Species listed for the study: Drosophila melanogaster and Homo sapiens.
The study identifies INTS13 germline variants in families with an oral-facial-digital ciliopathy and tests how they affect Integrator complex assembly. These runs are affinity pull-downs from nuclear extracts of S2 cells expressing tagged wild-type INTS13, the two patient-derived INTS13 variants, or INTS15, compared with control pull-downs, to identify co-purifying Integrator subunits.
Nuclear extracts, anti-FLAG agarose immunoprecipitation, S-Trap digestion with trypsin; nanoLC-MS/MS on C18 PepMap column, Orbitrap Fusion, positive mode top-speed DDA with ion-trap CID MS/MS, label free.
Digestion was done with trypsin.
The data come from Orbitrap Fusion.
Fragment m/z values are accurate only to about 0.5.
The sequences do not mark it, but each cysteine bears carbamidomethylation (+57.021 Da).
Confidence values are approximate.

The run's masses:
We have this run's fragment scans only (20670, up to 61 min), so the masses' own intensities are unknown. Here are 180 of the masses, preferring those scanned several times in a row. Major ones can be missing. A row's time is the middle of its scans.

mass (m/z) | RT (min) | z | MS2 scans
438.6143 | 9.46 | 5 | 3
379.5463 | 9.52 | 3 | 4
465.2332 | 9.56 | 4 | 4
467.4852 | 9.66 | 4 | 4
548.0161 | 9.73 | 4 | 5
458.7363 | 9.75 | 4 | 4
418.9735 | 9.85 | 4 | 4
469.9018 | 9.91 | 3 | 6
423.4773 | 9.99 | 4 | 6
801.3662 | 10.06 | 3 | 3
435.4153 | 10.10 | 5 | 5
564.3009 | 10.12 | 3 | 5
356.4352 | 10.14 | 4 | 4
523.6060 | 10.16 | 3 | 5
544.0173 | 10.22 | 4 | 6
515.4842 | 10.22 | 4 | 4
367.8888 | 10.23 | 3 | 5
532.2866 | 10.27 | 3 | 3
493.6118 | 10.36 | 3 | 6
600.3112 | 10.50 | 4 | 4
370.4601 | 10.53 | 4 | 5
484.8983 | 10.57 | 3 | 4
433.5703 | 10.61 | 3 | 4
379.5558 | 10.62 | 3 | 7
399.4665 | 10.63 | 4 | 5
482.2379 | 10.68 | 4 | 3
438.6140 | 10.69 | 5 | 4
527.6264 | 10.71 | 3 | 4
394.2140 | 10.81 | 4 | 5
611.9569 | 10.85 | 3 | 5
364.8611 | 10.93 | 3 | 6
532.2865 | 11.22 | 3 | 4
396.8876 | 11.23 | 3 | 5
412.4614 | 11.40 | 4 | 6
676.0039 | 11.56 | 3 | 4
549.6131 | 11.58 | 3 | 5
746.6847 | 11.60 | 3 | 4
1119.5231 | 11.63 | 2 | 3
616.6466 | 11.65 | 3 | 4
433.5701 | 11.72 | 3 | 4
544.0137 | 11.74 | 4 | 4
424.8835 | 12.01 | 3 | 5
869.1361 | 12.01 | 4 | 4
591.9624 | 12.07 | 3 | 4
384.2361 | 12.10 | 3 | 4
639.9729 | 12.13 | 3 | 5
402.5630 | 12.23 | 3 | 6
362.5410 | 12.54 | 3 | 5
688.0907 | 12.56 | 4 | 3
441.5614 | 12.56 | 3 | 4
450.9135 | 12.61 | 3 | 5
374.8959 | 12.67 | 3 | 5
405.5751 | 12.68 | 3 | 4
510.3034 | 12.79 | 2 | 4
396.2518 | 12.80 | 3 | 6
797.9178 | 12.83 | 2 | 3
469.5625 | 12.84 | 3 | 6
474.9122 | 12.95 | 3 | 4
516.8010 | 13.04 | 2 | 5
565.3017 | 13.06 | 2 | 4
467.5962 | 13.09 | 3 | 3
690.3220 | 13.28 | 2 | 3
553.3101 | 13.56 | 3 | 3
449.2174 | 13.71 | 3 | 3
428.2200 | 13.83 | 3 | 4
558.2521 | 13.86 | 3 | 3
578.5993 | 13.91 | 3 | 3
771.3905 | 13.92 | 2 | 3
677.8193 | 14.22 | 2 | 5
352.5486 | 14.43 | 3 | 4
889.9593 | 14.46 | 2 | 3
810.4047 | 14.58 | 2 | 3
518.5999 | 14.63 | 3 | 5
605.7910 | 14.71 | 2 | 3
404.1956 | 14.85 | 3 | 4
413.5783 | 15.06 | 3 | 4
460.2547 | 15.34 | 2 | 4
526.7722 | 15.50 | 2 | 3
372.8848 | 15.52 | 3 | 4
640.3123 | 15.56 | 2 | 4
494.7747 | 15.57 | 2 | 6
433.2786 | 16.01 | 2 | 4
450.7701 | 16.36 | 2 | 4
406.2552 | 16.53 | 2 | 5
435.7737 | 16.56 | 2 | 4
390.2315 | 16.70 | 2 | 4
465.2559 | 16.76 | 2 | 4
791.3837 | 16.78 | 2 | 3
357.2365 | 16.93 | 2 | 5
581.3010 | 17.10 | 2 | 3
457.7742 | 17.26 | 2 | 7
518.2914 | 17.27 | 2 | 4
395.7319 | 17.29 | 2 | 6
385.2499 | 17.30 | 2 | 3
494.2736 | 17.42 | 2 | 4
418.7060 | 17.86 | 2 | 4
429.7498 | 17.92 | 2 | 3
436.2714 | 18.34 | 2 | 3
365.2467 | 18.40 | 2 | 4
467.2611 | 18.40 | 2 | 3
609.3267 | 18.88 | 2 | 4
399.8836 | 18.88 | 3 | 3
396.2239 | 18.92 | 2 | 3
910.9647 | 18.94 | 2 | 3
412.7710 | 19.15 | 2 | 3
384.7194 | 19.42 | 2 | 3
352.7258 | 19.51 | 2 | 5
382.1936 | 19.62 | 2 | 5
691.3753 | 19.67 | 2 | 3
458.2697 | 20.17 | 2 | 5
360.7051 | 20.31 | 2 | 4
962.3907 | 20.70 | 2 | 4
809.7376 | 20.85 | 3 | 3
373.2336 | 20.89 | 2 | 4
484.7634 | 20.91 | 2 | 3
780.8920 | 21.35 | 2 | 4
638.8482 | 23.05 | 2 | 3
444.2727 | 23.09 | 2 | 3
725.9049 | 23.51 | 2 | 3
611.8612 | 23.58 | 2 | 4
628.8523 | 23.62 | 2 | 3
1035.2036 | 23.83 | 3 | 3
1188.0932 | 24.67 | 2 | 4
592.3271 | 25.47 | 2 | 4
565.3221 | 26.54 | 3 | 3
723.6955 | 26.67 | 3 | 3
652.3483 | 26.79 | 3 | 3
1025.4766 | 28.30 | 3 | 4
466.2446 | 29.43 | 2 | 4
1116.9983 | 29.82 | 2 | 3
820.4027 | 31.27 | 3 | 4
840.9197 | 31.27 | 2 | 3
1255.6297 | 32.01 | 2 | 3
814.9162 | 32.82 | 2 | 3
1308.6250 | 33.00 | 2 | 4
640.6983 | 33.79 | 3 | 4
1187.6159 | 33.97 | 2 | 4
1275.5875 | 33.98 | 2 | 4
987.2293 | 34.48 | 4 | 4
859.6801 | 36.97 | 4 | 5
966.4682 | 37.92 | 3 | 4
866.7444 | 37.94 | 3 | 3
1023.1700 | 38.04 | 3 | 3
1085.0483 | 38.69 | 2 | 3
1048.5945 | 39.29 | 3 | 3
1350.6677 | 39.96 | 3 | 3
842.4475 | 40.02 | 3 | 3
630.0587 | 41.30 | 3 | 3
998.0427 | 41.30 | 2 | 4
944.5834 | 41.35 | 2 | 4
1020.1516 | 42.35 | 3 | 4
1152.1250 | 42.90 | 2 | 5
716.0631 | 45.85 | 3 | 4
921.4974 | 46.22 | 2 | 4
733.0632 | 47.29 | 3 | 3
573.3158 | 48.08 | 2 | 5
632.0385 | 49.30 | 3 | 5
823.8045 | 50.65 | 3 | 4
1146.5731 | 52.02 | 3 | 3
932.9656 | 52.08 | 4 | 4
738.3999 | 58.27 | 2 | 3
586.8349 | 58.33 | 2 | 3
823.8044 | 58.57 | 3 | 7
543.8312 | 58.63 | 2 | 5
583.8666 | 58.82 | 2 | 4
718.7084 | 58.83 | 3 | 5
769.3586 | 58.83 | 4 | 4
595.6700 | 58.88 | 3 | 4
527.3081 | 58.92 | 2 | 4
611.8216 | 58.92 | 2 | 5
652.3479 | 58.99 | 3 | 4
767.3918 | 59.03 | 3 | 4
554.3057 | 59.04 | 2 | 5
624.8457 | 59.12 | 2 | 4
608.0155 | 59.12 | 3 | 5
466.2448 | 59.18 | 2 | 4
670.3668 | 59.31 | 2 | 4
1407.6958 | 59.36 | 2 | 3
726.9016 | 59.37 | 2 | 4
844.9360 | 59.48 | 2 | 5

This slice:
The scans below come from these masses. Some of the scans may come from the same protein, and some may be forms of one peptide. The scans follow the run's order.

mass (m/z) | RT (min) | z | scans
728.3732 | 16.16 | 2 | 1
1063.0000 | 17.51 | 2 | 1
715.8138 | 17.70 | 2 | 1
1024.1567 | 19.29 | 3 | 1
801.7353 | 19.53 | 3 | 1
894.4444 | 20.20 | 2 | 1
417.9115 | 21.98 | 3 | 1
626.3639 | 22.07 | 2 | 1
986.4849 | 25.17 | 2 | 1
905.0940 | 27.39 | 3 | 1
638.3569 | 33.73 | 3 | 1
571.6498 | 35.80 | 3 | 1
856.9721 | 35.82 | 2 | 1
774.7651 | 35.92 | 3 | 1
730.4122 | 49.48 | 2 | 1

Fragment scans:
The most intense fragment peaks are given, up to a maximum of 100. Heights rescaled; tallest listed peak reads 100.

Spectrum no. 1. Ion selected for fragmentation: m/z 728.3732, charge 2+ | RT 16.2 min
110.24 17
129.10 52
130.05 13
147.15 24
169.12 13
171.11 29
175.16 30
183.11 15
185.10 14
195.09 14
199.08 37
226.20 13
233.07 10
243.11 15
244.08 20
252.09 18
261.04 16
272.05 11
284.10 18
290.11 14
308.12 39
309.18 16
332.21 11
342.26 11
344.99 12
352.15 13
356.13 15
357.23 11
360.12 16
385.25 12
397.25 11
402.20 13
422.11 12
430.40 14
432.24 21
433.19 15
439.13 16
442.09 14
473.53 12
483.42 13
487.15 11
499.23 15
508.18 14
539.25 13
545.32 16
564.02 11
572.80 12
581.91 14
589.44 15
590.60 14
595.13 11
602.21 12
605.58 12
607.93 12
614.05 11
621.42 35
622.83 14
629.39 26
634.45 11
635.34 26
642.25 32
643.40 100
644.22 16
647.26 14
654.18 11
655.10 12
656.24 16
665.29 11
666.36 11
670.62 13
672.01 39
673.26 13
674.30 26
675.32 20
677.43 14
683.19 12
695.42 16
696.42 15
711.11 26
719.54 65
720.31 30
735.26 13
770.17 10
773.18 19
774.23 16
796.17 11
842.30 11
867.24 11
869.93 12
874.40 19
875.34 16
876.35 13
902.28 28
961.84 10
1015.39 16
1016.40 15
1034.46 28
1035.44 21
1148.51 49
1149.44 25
ID: LGHNCTVEISGLR
Reliability: 99%
Other candidates: none close
Source protein: GH01794p (Rcd5, Q9VZJ3)
Assigned peaks: y1 at 175.16; y4 at 432.24; y5 at 545.32; y6 at 674.30; y8 at 874.40; y9 at 1034.46; y10 at 1148.51; y11 2+ at 643.40; y12 2+ at 672.01; b2 at 171.11; b3 at 308.12; b4 at 422.11; b6 at 683.19; b3-H2O at 290.11; precursor-H2O 2+ at 719.54; y9 isotope at 1035.44; y10 isotope at 1149.44

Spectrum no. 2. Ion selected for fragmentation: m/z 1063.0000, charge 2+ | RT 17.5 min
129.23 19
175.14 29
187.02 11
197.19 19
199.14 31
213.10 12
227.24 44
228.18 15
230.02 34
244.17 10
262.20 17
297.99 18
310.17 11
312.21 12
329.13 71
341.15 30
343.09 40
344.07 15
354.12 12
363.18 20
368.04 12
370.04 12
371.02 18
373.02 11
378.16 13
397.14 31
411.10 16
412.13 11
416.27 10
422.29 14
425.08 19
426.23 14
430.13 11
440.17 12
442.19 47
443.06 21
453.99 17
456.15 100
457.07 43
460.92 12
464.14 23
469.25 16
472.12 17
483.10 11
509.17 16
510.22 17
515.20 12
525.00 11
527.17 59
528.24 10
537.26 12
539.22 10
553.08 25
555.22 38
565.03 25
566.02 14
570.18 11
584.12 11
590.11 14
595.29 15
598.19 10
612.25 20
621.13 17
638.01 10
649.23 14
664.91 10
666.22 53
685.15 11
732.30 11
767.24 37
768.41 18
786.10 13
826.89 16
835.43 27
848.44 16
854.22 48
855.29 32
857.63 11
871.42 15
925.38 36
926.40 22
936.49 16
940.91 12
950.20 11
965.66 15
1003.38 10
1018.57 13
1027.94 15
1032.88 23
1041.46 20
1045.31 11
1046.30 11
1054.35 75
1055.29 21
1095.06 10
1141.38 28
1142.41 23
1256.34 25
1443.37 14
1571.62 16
ID: LLNDVGAGEDSEASTTTTTSR
Reliability: 99%
Other candidates: none close
Source protein: Zinc finger protein su(Hw) (su(Hw), P08970)
Assigned peaks: y1 at 175.14; y3 at 363.18; y4 at 464.14; y5 at 565.03; y6 at 666.22; y7 at 767.24; y8 at 854.22; y9 at 925.38; y10 at 1054.35; y11 at 1141.38; y12 at 1256.34; y17 2+ at 835.43; b2 at 227.24; b3 at 341.15; b4 at 456.15; b5 at 555.22; b6 at 612.25; y6-NH3 at 649.23; b5-H2O at 537.26; b6-NH3 at 595.29; a2 at 199.14; a5 at 527.17; y7 isotope at 768.41; y8 isotope at 855.29; y9 isotope at 926.40; y10 isotope at 1055.29; y11 isotope at 1142.41

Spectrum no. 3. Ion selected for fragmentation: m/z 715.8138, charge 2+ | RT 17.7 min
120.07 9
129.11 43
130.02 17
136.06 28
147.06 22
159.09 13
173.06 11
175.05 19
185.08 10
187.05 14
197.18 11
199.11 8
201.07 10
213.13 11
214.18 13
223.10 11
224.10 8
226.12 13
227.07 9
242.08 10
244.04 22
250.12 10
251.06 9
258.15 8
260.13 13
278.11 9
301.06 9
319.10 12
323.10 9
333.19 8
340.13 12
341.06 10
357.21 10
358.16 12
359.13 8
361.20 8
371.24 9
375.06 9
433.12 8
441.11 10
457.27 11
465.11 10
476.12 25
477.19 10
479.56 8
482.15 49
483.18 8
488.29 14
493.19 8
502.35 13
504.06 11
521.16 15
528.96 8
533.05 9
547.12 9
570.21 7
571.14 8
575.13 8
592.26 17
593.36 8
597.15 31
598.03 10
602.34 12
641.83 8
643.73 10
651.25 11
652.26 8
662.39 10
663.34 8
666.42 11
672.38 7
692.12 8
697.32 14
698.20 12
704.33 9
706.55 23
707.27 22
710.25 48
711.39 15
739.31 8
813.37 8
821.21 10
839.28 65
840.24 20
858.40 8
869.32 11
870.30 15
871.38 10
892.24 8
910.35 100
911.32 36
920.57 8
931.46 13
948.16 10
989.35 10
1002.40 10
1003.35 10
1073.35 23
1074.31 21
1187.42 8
ID: GGENYAELDYGSR
Reliability: 99%
Other candidates: none close
Source protein: Zinc finger protein su(Hw) (su(Hw), P08970)
Assigned peaks: y1 at 175.05; y3 at 319.10; y4 at 482.15; y5 at 597.15; y6 at 710.25; y7 at 839.28; y8 at 910.35; y9 at 1073.35; y10 at 1187.42; b3 at 244.04; b4 at 358.16; b5 at 521.16; b6 at 592.26; y3-H2O at 301.06; y4-NH3 at 465.11; y6-H2O at 692.12; y8-H2O at 892.24; b4-H2O at 340.13; b5-NH3 at 504.06; b6-NH3 at 575.13; a5 at 493.19; imm. Y at 136.06; y4 isotope at 483.18; b6 isotope at 593.36; y5 isotope at 598.03; y6 isotope at 711.39; y7 isotope at 840.24; y8 isotope at 911.32

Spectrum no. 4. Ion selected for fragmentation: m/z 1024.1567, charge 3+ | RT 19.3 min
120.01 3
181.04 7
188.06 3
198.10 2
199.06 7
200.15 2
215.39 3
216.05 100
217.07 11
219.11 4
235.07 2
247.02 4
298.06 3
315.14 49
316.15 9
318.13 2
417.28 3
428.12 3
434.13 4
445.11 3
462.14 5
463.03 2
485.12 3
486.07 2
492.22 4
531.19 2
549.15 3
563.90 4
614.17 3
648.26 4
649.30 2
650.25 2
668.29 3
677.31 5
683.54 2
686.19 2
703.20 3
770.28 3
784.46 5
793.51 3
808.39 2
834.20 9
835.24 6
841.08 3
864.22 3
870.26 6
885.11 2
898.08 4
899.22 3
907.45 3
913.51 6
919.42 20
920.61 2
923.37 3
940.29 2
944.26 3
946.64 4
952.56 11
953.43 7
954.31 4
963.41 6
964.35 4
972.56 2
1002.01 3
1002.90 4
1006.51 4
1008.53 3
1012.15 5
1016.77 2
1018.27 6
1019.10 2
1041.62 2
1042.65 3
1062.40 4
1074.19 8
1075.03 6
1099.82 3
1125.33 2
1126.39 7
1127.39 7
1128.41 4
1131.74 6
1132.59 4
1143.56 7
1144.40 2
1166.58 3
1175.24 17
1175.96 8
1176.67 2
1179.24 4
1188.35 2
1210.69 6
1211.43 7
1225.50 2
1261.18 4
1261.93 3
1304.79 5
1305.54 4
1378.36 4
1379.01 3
ID: SQVFSTASDNQHTVTIQVYEGERPM(+15.99)TK isolated at M+1
Reliability: 90%
Other candidates: none close
Source protein: Endoplasmic reticulum chaperone BiP (Hsc70-3, P29844)
Assigned peaks: y4 at 492.22; y5 at 648.26; y8 at 963.41; y9 at 1126.39; y10 at 1225.50; y13 2+ at 784.46; y18 2+ at 1074.19; y20 2+ at 1175.24; y22 2+ at 1261.18; y24 3+ at 919.42; b2 at 216.05; b3 at 315.14; b5 at 549.15; b6 at 650.25; b8 at 808.39; b9 at 923.37; b2-NH3 at 199.06; b3-NH3 at 298.06; b5-H2O at 531.19; a2 at 188.06; y14 2+ or y7 at 834.20; y25 3+ or y16 2+ at 952.56; imm. F at 120.01; y8 isotope at 964.35; y9 isotope at 1127.39

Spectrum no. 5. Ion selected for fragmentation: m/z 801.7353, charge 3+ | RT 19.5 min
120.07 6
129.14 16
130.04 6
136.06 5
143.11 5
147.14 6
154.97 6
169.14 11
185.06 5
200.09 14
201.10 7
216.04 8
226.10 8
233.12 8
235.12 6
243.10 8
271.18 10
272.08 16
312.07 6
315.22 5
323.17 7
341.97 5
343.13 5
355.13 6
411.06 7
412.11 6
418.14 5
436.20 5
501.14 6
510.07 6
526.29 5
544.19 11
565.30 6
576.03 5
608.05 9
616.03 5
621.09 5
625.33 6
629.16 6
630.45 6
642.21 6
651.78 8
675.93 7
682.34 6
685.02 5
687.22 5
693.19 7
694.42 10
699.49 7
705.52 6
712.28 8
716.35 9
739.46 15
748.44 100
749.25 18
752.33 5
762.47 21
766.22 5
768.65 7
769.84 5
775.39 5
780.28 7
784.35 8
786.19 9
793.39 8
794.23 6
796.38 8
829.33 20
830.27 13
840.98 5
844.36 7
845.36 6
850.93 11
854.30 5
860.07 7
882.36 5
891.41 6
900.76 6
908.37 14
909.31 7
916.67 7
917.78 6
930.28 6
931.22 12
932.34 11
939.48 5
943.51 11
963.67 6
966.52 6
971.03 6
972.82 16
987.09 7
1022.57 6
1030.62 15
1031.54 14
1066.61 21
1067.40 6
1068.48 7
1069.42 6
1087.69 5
ID: SQAQEPAPVPPQLESQSQTQPR
Reliability: 99%
Other candidates: none close
Source protein: Nibrin (nbs, Q9VT40)
Assigned peaks: y2 at 272.08; y4 at 501.14; y6 at 716.35; y13 2+ at 748.44; b2 at 216.04; b5 at 544.19; b7 at 712.28; b9 at 908.37; b20 2+ at 1066.61; y13-H2O 2+ at 739.46; b9-NH3 at 891.41; b9 isotope at 909.31

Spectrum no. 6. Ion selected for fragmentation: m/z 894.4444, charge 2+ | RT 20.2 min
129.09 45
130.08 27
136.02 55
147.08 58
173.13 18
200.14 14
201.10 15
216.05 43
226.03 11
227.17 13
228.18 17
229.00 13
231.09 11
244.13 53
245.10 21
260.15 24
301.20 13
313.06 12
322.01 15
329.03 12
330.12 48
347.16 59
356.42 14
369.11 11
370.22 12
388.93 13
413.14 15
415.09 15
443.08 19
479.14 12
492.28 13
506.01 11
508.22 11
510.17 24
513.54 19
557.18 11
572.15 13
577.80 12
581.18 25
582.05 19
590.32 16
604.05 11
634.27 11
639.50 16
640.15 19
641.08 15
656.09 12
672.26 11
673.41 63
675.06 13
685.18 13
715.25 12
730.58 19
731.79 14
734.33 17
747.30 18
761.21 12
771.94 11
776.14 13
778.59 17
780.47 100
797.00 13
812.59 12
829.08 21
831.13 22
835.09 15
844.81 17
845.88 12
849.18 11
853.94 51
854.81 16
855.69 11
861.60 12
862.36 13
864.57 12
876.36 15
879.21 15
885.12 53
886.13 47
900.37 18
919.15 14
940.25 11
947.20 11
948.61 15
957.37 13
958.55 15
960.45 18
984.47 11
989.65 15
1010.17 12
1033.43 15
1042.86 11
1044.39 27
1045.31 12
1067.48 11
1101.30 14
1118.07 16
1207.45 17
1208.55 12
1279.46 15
ID: VESRNELESYAYSLK
Reliability: 99%
Other candidates: none close
Source protein: Endoplasmic reticulum chaperone BiP (Hsc70-3, P29844)
Assigned peaks: y1 at 147.08; y2 at 260.15; y3 at 347.16; y4 at 510.17; y5 at 581.18; y8 at 960.45; y13 2+ at 780.47; y14 2+ at 844.81; b2 at 229.00; b6 at 715.25; b8 at 957.37; b9 at 1044.39; b10 at 1207.45; y1-H2O at 129.09; y3-NH3 at 330.12; a2 at 201.10; precursor-H2O 2+ at 885.12; imm. Y at 136.02; b9 isotope at 1045.31; b10 isotope at 1208.55

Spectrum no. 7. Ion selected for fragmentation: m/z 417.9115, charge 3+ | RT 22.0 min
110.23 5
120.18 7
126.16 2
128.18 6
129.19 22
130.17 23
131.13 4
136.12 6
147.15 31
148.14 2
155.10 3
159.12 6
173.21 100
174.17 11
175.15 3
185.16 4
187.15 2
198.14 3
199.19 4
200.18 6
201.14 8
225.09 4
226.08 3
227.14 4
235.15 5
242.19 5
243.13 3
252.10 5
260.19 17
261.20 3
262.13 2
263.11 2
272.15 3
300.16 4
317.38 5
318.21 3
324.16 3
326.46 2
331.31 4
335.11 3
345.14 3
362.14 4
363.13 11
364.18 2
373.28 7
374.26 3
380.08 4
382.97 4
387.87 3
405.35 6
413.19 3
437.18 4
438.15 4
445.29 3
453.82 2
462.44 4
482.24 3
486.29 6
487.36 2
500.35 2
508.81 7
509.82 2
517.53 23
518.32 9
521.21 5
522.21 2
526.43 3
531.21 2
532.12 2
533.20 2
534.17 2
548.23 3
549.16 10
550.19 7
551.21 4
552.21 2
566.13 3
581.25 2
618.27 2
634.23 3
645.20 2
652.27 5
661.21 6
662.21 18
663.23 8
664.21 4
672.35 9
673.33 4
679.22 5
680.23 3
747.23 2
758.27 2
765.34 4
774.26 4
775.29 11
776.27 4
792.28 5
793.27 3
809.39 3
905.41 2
ID: SLQNHWLLLK
Reliability: 99%
Other candidates: none close
Source protein: GH01794p (Rcd5, Q9VZJ3)
Assigned peaks: y1 at 147.15; y2 at 260.19; y3 at 373.28; y4 at 486.29; y5 at 672.35; b2 at 201.14; y1-H2O at 129.19; y1-NH3 at 130.17; a2 at 173.21; imm. W at 159.12; y4 isotope at 487.36; y5 isotope at 673.33

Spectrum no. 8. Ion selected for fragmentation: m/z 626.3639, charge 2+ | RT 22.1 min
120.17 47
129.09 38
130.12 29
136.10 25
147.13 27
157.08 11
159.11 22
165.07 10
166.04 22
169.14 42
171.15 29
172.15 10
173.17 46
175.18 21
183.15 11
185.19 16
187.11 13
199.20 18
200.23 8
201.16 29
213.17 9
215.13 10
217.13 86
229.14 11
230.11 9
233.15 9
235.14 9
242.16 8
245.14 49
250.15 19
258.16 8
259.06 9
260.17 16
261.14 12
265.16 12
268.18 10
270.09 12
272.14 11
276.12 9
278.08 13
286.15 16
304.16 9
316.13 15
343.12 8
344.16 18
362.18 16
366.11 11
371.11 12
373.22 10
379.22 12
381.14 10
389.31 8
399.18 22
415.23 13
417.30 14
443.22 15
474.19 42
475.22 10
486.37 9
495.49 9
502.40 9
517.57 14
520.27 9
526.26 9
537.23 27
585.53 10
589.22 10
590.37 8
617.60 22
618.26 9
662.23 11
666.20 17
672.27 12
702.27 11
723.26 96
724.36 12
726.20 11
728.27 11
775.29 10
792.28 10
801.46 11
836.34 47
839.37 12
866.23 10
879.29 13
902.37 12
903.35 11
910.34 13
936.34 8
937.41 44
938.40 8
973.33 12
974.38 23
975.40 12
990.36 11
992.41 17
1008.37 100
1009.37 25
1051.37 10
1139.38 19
The same neutral mass as scan 7, in a different charge state and at about the same time. Shared peaks include that scan's b2, y1, y2, y3, y4 and y5.
ID: SLQNHWLLLK
Reliability: 90%
Other candidates: none close
Source protein: GH01794p (Rcd5, Q9VZJ3)
Assigned peaks: y1 at 147.13; y2 at 260.17; y3 at 373.22; y4 at 486.37; y5 at 672.27; b2 at 201.16; b4 at 443.22; b8 at 992.41; y1-H2O at 129.09; y2-H2O at 242.16; b2-H2O at 183.15; a2 at 173.17; a4 at 415.23; precursor-H2O 2+ at 617.60; imm. W at 159.11

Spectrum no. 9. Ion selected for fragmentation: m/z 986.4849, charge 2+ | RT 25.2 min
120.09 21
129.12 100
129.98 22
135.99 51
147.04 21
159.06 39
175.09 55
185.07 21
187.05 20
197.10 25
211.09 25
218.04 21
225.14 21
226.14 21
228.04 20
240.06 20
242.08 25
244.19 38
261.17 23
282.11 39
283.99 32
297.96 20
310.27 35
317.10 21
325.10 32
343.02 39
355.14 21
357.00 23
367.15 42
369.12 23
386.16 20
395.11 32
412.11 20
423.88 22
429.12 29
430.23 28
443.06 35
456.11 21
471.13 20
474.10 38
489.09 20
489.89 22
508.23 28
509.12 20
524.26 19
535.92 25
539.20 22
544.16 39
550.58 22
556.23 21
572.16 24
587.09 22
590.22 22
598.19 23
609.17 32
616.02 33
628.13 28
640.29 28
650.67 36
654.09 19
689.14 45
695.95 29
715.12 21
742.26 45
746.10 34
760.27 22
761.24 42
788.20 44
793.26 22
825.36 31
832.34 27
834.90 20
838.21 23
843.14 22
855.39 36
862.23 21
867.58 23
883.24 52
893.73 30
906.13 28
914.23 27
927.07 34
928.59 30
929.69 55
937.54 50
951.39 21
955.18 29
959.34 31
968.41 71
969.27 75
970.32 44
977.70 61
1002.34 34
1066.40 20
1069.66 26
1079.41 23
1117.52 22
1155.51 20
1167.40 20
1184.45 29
ID: DAKDCVVDVDLGLEGPAAK
Reliability: 99%
Other candidates: none close
Source protein: GH01794p (Rcd5, Q9VZJ3)
Assigned peaks: y1 at 147.04; y2 at 218.04; y4 at 386.16; y5 at 443.06; y6 at 572.16; y8 at 742.26; y9 at 855.39; y12 at 1184.45; b2 at 187.05; b5 at 590.22; b6 at 689.14; b7 at 788.20; b9 at 1002.34; y4-NH3 at 369.12; b3-NH3 at 297.96; b4-H2O at 412.11; a2 at 159.06; a7 at 760.27; precursor-H2O 2+ at 977.70

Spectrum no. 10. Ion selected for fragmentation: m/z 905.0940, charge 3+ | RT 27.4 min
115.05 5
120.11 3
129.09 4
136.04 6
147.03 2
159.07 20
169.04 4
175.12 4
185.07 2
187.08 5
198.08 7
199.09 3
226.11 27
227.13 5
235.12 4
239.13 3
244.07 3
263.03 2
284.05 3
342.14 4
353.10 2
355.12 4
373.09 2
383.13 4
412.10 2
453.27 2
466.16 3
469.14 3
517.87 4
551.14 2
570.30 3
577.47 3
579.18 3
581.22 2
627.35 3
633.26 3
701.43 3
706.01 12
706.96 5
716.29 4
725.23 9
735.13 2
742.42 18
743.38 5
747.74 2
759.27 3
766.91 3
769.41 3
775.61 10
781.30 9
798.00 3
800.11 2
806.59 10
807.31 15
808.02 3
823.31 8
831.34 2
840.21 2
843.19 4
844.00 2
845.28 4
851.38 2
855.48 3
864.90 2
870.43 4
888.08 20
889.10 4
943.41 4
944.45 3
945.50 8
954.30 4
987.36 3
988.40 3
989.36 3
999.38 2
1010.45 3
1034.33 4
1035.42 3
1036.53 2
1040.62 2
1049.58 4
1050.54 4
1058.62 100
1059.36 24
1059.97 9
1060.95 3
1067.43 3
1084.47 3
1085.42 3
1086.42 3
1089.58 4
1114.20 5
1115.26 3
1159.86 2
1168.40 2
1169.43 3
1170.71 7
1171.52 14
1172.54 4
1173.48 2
ID: EGWPQPEDYQPTNIDVTWRPER
Reliability: 99%
Other candidates: none close
Source protein: Nibrin (nbs, Q9VT40)
Assigned peaks: y1 at 175.12; y12 2+ at 742.42; y13 2+ at 806.59; y14 2+ at 888.08; y19 3+ at 781.30; b2 at 187.08; b3 at 373.09; b7-NH3 at 807.31; b12-H2O 2+ or y17 3+ at 706.01; y8 or y17 2+ at 1058.62; y9 or y19 2+ at 1171.52; imm. Y at 136.04; imm. W at 159.07

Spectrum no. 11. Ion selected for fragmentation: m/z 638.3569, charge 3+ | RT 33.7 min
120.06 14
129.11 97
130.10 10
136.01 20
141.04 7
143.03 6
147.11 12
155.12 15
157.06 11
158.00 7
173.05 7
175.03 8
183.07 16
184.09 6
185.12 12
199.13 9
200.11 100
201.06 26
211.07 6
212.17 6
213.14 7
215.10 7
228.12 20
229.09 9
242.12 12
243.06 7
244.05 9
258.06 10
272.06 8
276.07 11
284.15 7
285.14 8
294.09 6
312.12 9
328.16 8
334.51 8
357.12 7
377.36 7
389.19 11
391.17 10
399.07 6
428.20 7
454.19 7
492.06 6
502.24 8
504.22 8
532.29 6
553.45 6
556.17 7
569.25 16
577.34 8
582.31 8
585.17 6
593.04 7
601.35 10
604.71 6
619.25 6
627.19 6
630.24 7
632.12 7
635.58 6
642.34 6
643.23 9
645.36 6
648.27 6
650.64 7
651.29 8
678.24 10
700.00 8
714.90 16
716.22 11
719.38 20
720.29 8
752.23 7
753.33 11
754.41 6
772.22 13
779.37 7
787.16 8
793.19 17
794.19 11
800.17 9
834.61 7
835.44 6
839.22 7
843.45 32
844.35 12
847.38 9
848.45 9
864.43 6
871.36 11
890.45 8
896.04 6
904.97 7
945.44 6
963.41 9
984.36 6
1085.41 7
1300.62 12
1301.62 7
ID: NISGLKPWGLMDVLLEK
Reliability: 99%
Other candidates: none close
Source protein: non-specific serine/threonine protein kinase (SRPK, A0A6M3Q7C8)
Assigned peaks: y1 at 147.11; y2 at 276.07; y3 at 389.19; y4 at 502.24; y5 at 601.35; y6 at 716.22; y7 at 847.38; y11 at 1300.62; y12 2+ at 714.90; y14 2+ at 800.17; y15 2+ at 843.45; b2 at 228.12; y1-H2O at 129.11; y2-H2O at 258.06; b2-NH3 at 211.07; a2 at 200.11; y11 isotope at 1301.62

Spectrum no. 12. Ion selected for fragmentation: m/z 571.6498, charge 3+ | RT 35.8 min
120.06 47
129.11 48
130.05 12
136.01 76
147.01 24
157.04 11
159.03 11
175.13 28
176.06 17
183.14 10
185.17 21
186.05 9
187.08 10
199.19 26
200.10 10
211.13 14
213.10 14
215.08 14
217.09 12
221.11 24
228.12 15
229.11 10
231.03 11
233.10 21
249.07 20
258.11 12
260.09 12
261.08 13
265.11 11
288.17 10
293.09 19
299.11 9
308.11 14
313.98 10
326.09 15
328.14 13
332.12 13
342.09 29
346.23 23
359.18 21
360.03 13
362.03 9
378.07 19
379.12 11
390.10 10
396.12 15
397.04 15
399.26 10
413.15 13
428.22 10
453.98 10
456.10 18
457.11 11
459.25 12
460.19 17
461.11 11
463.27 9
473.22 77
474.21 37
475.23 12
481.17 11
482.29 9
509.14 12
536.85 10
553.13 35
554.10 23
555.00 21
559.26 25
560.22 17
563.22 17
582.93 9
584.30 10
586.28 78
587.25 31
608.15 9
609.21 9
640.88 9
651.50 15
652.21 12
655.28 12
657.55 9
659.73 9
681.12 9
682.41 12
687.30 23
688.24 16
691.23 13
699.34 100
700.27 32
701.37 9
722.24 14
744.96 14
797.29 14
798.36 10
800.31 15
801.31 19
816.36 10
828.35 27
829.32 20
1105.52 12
ID: FTFLVNYELINAIR
Reliability: 99%
Other candidates: none close
Source protein: GH01794p (Rcd5, Q9VZJ3)
Assigned peaks: y1 at 175.13; y2 at 288.17; y3 at 359.18; y4 at 473.22; y5 at 586.28; y6 at 699.34; y7 at 828.35; y9 at 1105.52; y9 2+ at 553.13; b2 at 249.07; b3 at 396.12; b4 at 509.14; b6 at 722.24; y1-H2O at 157.04; y6-NH3 at 682.41; b2-H2O at 231.03; b3-H2O at 378.07; a2 at 221.11; imm. F at 120.06; imm. Y at 136.01; y5 isotope at 587.25; y6 isotope at 700.27

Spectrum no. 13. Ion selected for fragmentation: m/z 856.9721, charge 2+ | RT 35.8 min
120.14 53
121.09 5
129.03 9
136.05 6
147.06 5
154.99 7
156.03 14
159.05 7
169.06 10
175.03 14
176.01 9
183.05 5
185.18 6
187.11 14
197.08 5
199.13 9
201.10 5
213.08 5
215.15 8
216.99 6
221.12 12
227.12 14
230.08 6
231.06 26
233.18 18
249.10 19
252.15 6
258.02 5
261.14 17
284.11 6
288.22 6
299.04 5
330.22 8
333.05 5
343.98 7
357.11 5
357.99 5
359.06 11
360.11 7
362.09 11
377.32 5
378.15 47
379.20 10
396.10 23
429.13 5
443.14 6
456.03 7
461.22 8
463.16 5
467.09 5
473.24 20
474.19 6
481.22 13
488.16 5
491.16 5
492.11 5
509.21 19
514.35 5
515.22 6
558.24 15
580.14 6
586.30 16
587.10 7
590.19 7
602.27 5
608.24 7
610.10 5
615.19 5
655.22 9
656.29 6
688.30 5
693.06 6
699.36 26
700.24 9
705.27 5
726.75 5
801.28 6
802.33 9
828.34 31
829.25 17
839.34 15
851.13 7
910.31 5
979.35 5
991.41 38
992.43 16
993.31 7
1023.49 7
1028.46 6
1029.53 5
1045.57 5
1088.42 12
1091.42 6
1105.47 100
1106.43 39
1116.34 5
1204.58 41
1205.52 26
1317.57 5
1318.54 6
The same neutral mass as scan 12, in a different charge state and at about the same time. The peaks in common include that scan's y1, y2, y3, y4, y5, y6, y7 and y9.
ID: FTFLVNYELINAIR
Reliability: 99%
Other candidates: none close
Source protein: GH01794p (Rcd5, Q9VZJ3)
Assigned peaks: y1 at 175.03; y2 at 288.22; y3 at 359.06; y4 at 473.24; y5 at 586.30; y6 at 699.36; y7 at 828.34; y8 at 991.41; y9 at 1105.47; y10 at 1204.58; b2 at 249.10; b3 at 396.10; b4 at 509.21; b5 at 608.24; y9-NH3 at 1088.42; b2-H2O at 231.06; b3-H2O at 378.15; b4-H2O at 491.16; b5-H2O at 590.19; b6-NH3 at 705.27; a2 at 221.12; a4 at 481.22; imm. Y at 136.05; b3-H2O isotope at 379.20; y4 isotope at 474.19; y5 isotope at 587.10; y6 isotope at 700.24; y7 isotope at 829.25; y8 isotope at 992.43; y9 isotope at 1106.43; y10 isotope at 1205.52

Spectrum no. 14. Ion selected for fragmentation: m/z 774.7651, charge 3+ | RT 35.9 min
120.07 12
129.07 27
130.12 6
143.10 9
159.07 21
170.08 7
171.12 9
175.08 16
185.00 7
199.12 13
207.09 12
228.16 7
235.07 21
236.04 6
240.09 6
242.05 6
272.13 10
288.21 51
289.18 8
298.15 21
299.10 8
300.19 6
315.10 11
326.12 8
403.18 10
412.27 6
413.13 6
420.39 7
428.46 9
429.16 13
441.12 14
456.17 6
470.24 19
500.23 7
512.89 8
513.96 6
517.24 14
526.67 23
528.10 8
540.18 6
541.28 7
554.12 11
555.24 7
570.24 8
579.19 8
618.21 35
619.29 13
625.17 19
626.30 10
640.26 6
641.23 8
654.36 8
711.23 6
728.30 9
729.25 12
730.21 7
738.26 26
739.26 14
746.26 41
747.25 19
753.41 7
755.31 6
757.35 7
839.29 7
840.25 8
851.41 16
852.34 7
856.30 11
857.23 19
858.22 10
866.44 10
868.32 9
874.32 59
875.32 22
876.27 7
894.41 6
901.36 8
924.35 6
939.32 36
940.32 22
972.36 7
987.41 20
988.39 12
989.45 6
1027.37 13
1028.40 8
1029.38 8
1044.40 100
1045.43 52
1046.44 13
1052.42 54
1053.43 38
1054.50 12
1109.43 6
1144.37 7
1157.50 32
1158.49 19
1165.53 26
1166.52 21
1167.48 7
ID: WKPIDDLALIIGIQQTNDLR
Reliability: 99%
Other candidates: none close
Source protein: GH01794p (Rcd5, Q9VZJ3)
Assigned peaks: y1 at 175.08; y2 at 288.21; y3 at 403.18; y4 at 517.24; y5 at 618.21; y6 at 746.26; y7 at 874.32; y8 at 987.41; y9 at 1044.40; y10 at 1157.50; y10 2+ at 579.19; b2 at 315.10; b3 at 412.27; b5 at 640.26; b6 at 755.31; b7 at 868.32; b8 at 939.32; b8 2+ at 470.24; b9 at 1052.42; b9 2+ at 526.67; b10 at 1165.53; y4-NH3 at 500.23; y6-NH3 at 729.25; y7-H2O at 856.30; y9-NH3 at 1027.37; y10-H2O 2+ at 570.24; b6-NH3 at 738.26; b16-H2O 2+ at 894.41; y6-H2O or y13 2+ at 728.30; imm. W at 159.07; y5 isotope at 619.29; b6-NH3 isotope at 739.26; y6 isotope at 747.25; y7 isotope at 875.32; b8 isotope at 940.32; y8 isotope at 988.39; y9-NH3 isotope at 1028.40; y9 isotope at 1045.43; b9 isotope at 1053.43; y10 isotope at 1158.49; b10 isotope at 1166.52

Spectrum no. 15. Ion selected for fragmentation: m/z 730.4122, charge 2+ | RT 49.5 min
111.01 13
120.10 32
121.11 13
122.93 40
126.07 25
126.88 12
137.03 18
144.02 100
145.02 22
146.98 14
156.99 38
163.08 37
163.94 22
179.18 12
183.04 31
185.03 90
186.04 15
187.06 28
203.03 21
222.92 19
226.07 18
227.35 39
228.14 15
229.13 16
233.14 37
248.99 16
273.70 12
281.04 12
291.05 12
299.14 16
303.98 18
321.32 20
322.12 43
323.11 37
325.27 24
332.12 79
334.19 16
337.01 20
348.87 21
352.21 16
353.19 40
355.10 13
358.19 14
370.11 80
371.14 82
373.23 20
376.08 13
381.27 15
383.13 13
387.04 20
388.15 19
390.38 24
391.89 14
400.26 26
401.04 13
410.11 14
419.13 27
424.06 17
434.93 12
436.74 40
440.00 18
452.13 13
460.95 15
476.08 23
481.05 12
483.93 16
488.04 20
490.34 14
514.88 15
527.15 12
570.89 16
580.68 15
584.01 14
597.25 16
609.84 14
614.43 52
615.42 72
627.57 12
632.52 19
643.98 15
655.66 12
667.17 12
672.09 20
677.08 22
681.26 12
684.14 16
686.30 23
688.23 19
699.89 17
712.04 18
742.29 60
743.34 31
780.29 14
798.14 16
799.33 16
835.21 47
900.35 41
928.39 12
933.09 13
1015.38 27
ID: AIFIDGTPLLSANK
Reliability: 99%
Other candidates: none close
Source protein: GH01794p (Rcd5, Q9VZJ3)
Assigned peaks: y1 at 146.98; y4 at 419.13; y7 at 742.29; y9 at 900.35; y10 at 1015.38; b2 at 185.03; b9 at 928.39; a2 at 156.99; y3 or b3 at 332.12; imm. F at 120.10; y7 isotope at 743.34

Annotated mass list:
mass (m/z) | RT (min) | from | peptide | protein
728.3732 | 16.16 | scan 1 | LGHNCTVEISGLR | Rcd5
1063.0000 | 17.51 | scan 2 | LLNDVGAGEDSEASTTTTTSR | su(Hw)
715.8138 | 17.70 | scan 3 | GGENYAELDYGSR | su(Hw)
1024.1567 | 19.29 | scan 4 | SQVFSTASDNQHTVTIQVYEGERPM(+15.99)TK isolated at M+1 | Hsc70-3
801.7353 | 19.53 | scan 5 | SQAQEPAPVPPQLESQSQTQPR | nbs
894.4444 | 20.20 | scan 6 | VESRNELESYAYSLK | Hsc70-3
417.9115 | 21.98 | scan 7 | SLQNHWLLLK | Rcd5
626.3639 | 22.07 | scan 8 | SLQNHWLLLK | Rcd5
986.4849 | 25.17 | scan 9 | DAKDCVVDVDLGLEGPAAK | Rcd5
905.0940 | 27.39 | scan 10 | EGWPQPEDYQPTNIDVTWRPER | nbs
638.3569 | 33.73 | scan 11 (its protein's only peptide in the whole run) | NISGLKPWGLMDVLLEK | SRPK (rests on one peptide)
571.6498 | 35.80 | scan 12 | FTFLVNYELINAIR | Rcd5
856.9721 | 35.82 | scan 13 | FTFLVNYELINAIR | Rcd5
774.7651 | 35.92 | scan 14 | WKPIDDLALIIGIQQTNDLR | Rcd5
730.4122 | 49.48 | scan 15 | AIFIDGTPLLSANK | Rcd5

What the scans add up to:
- Scans 1, 7, 8, 9, 12, 13, 14 and 15: 6 peptides of GH01794p (Rcd5, Q9VZJ3). These scans cover residues 247-266, 362-371, 482-500, 525-538 and 541-567 of its 578 residues.
- Scans 2 and 3: 2 peptides of Zinc finger protein su(Hw) (su(Hw), P08970). These scans cover residues 34-54 and 813-825 of its 941 residues.
- Scans 4 and 6: 2 peptides of Endoplasmic reticulum chaperone BiP (Hsc70-3, P29844). These scans cover residues 448-474 and 559-573 of its 656 residues.
- Scans 5 and 10: 2 peptides of Nibrin (nbs, Q9VT40). These scans cover residues 188-209 and 595-616 of its 818 residues.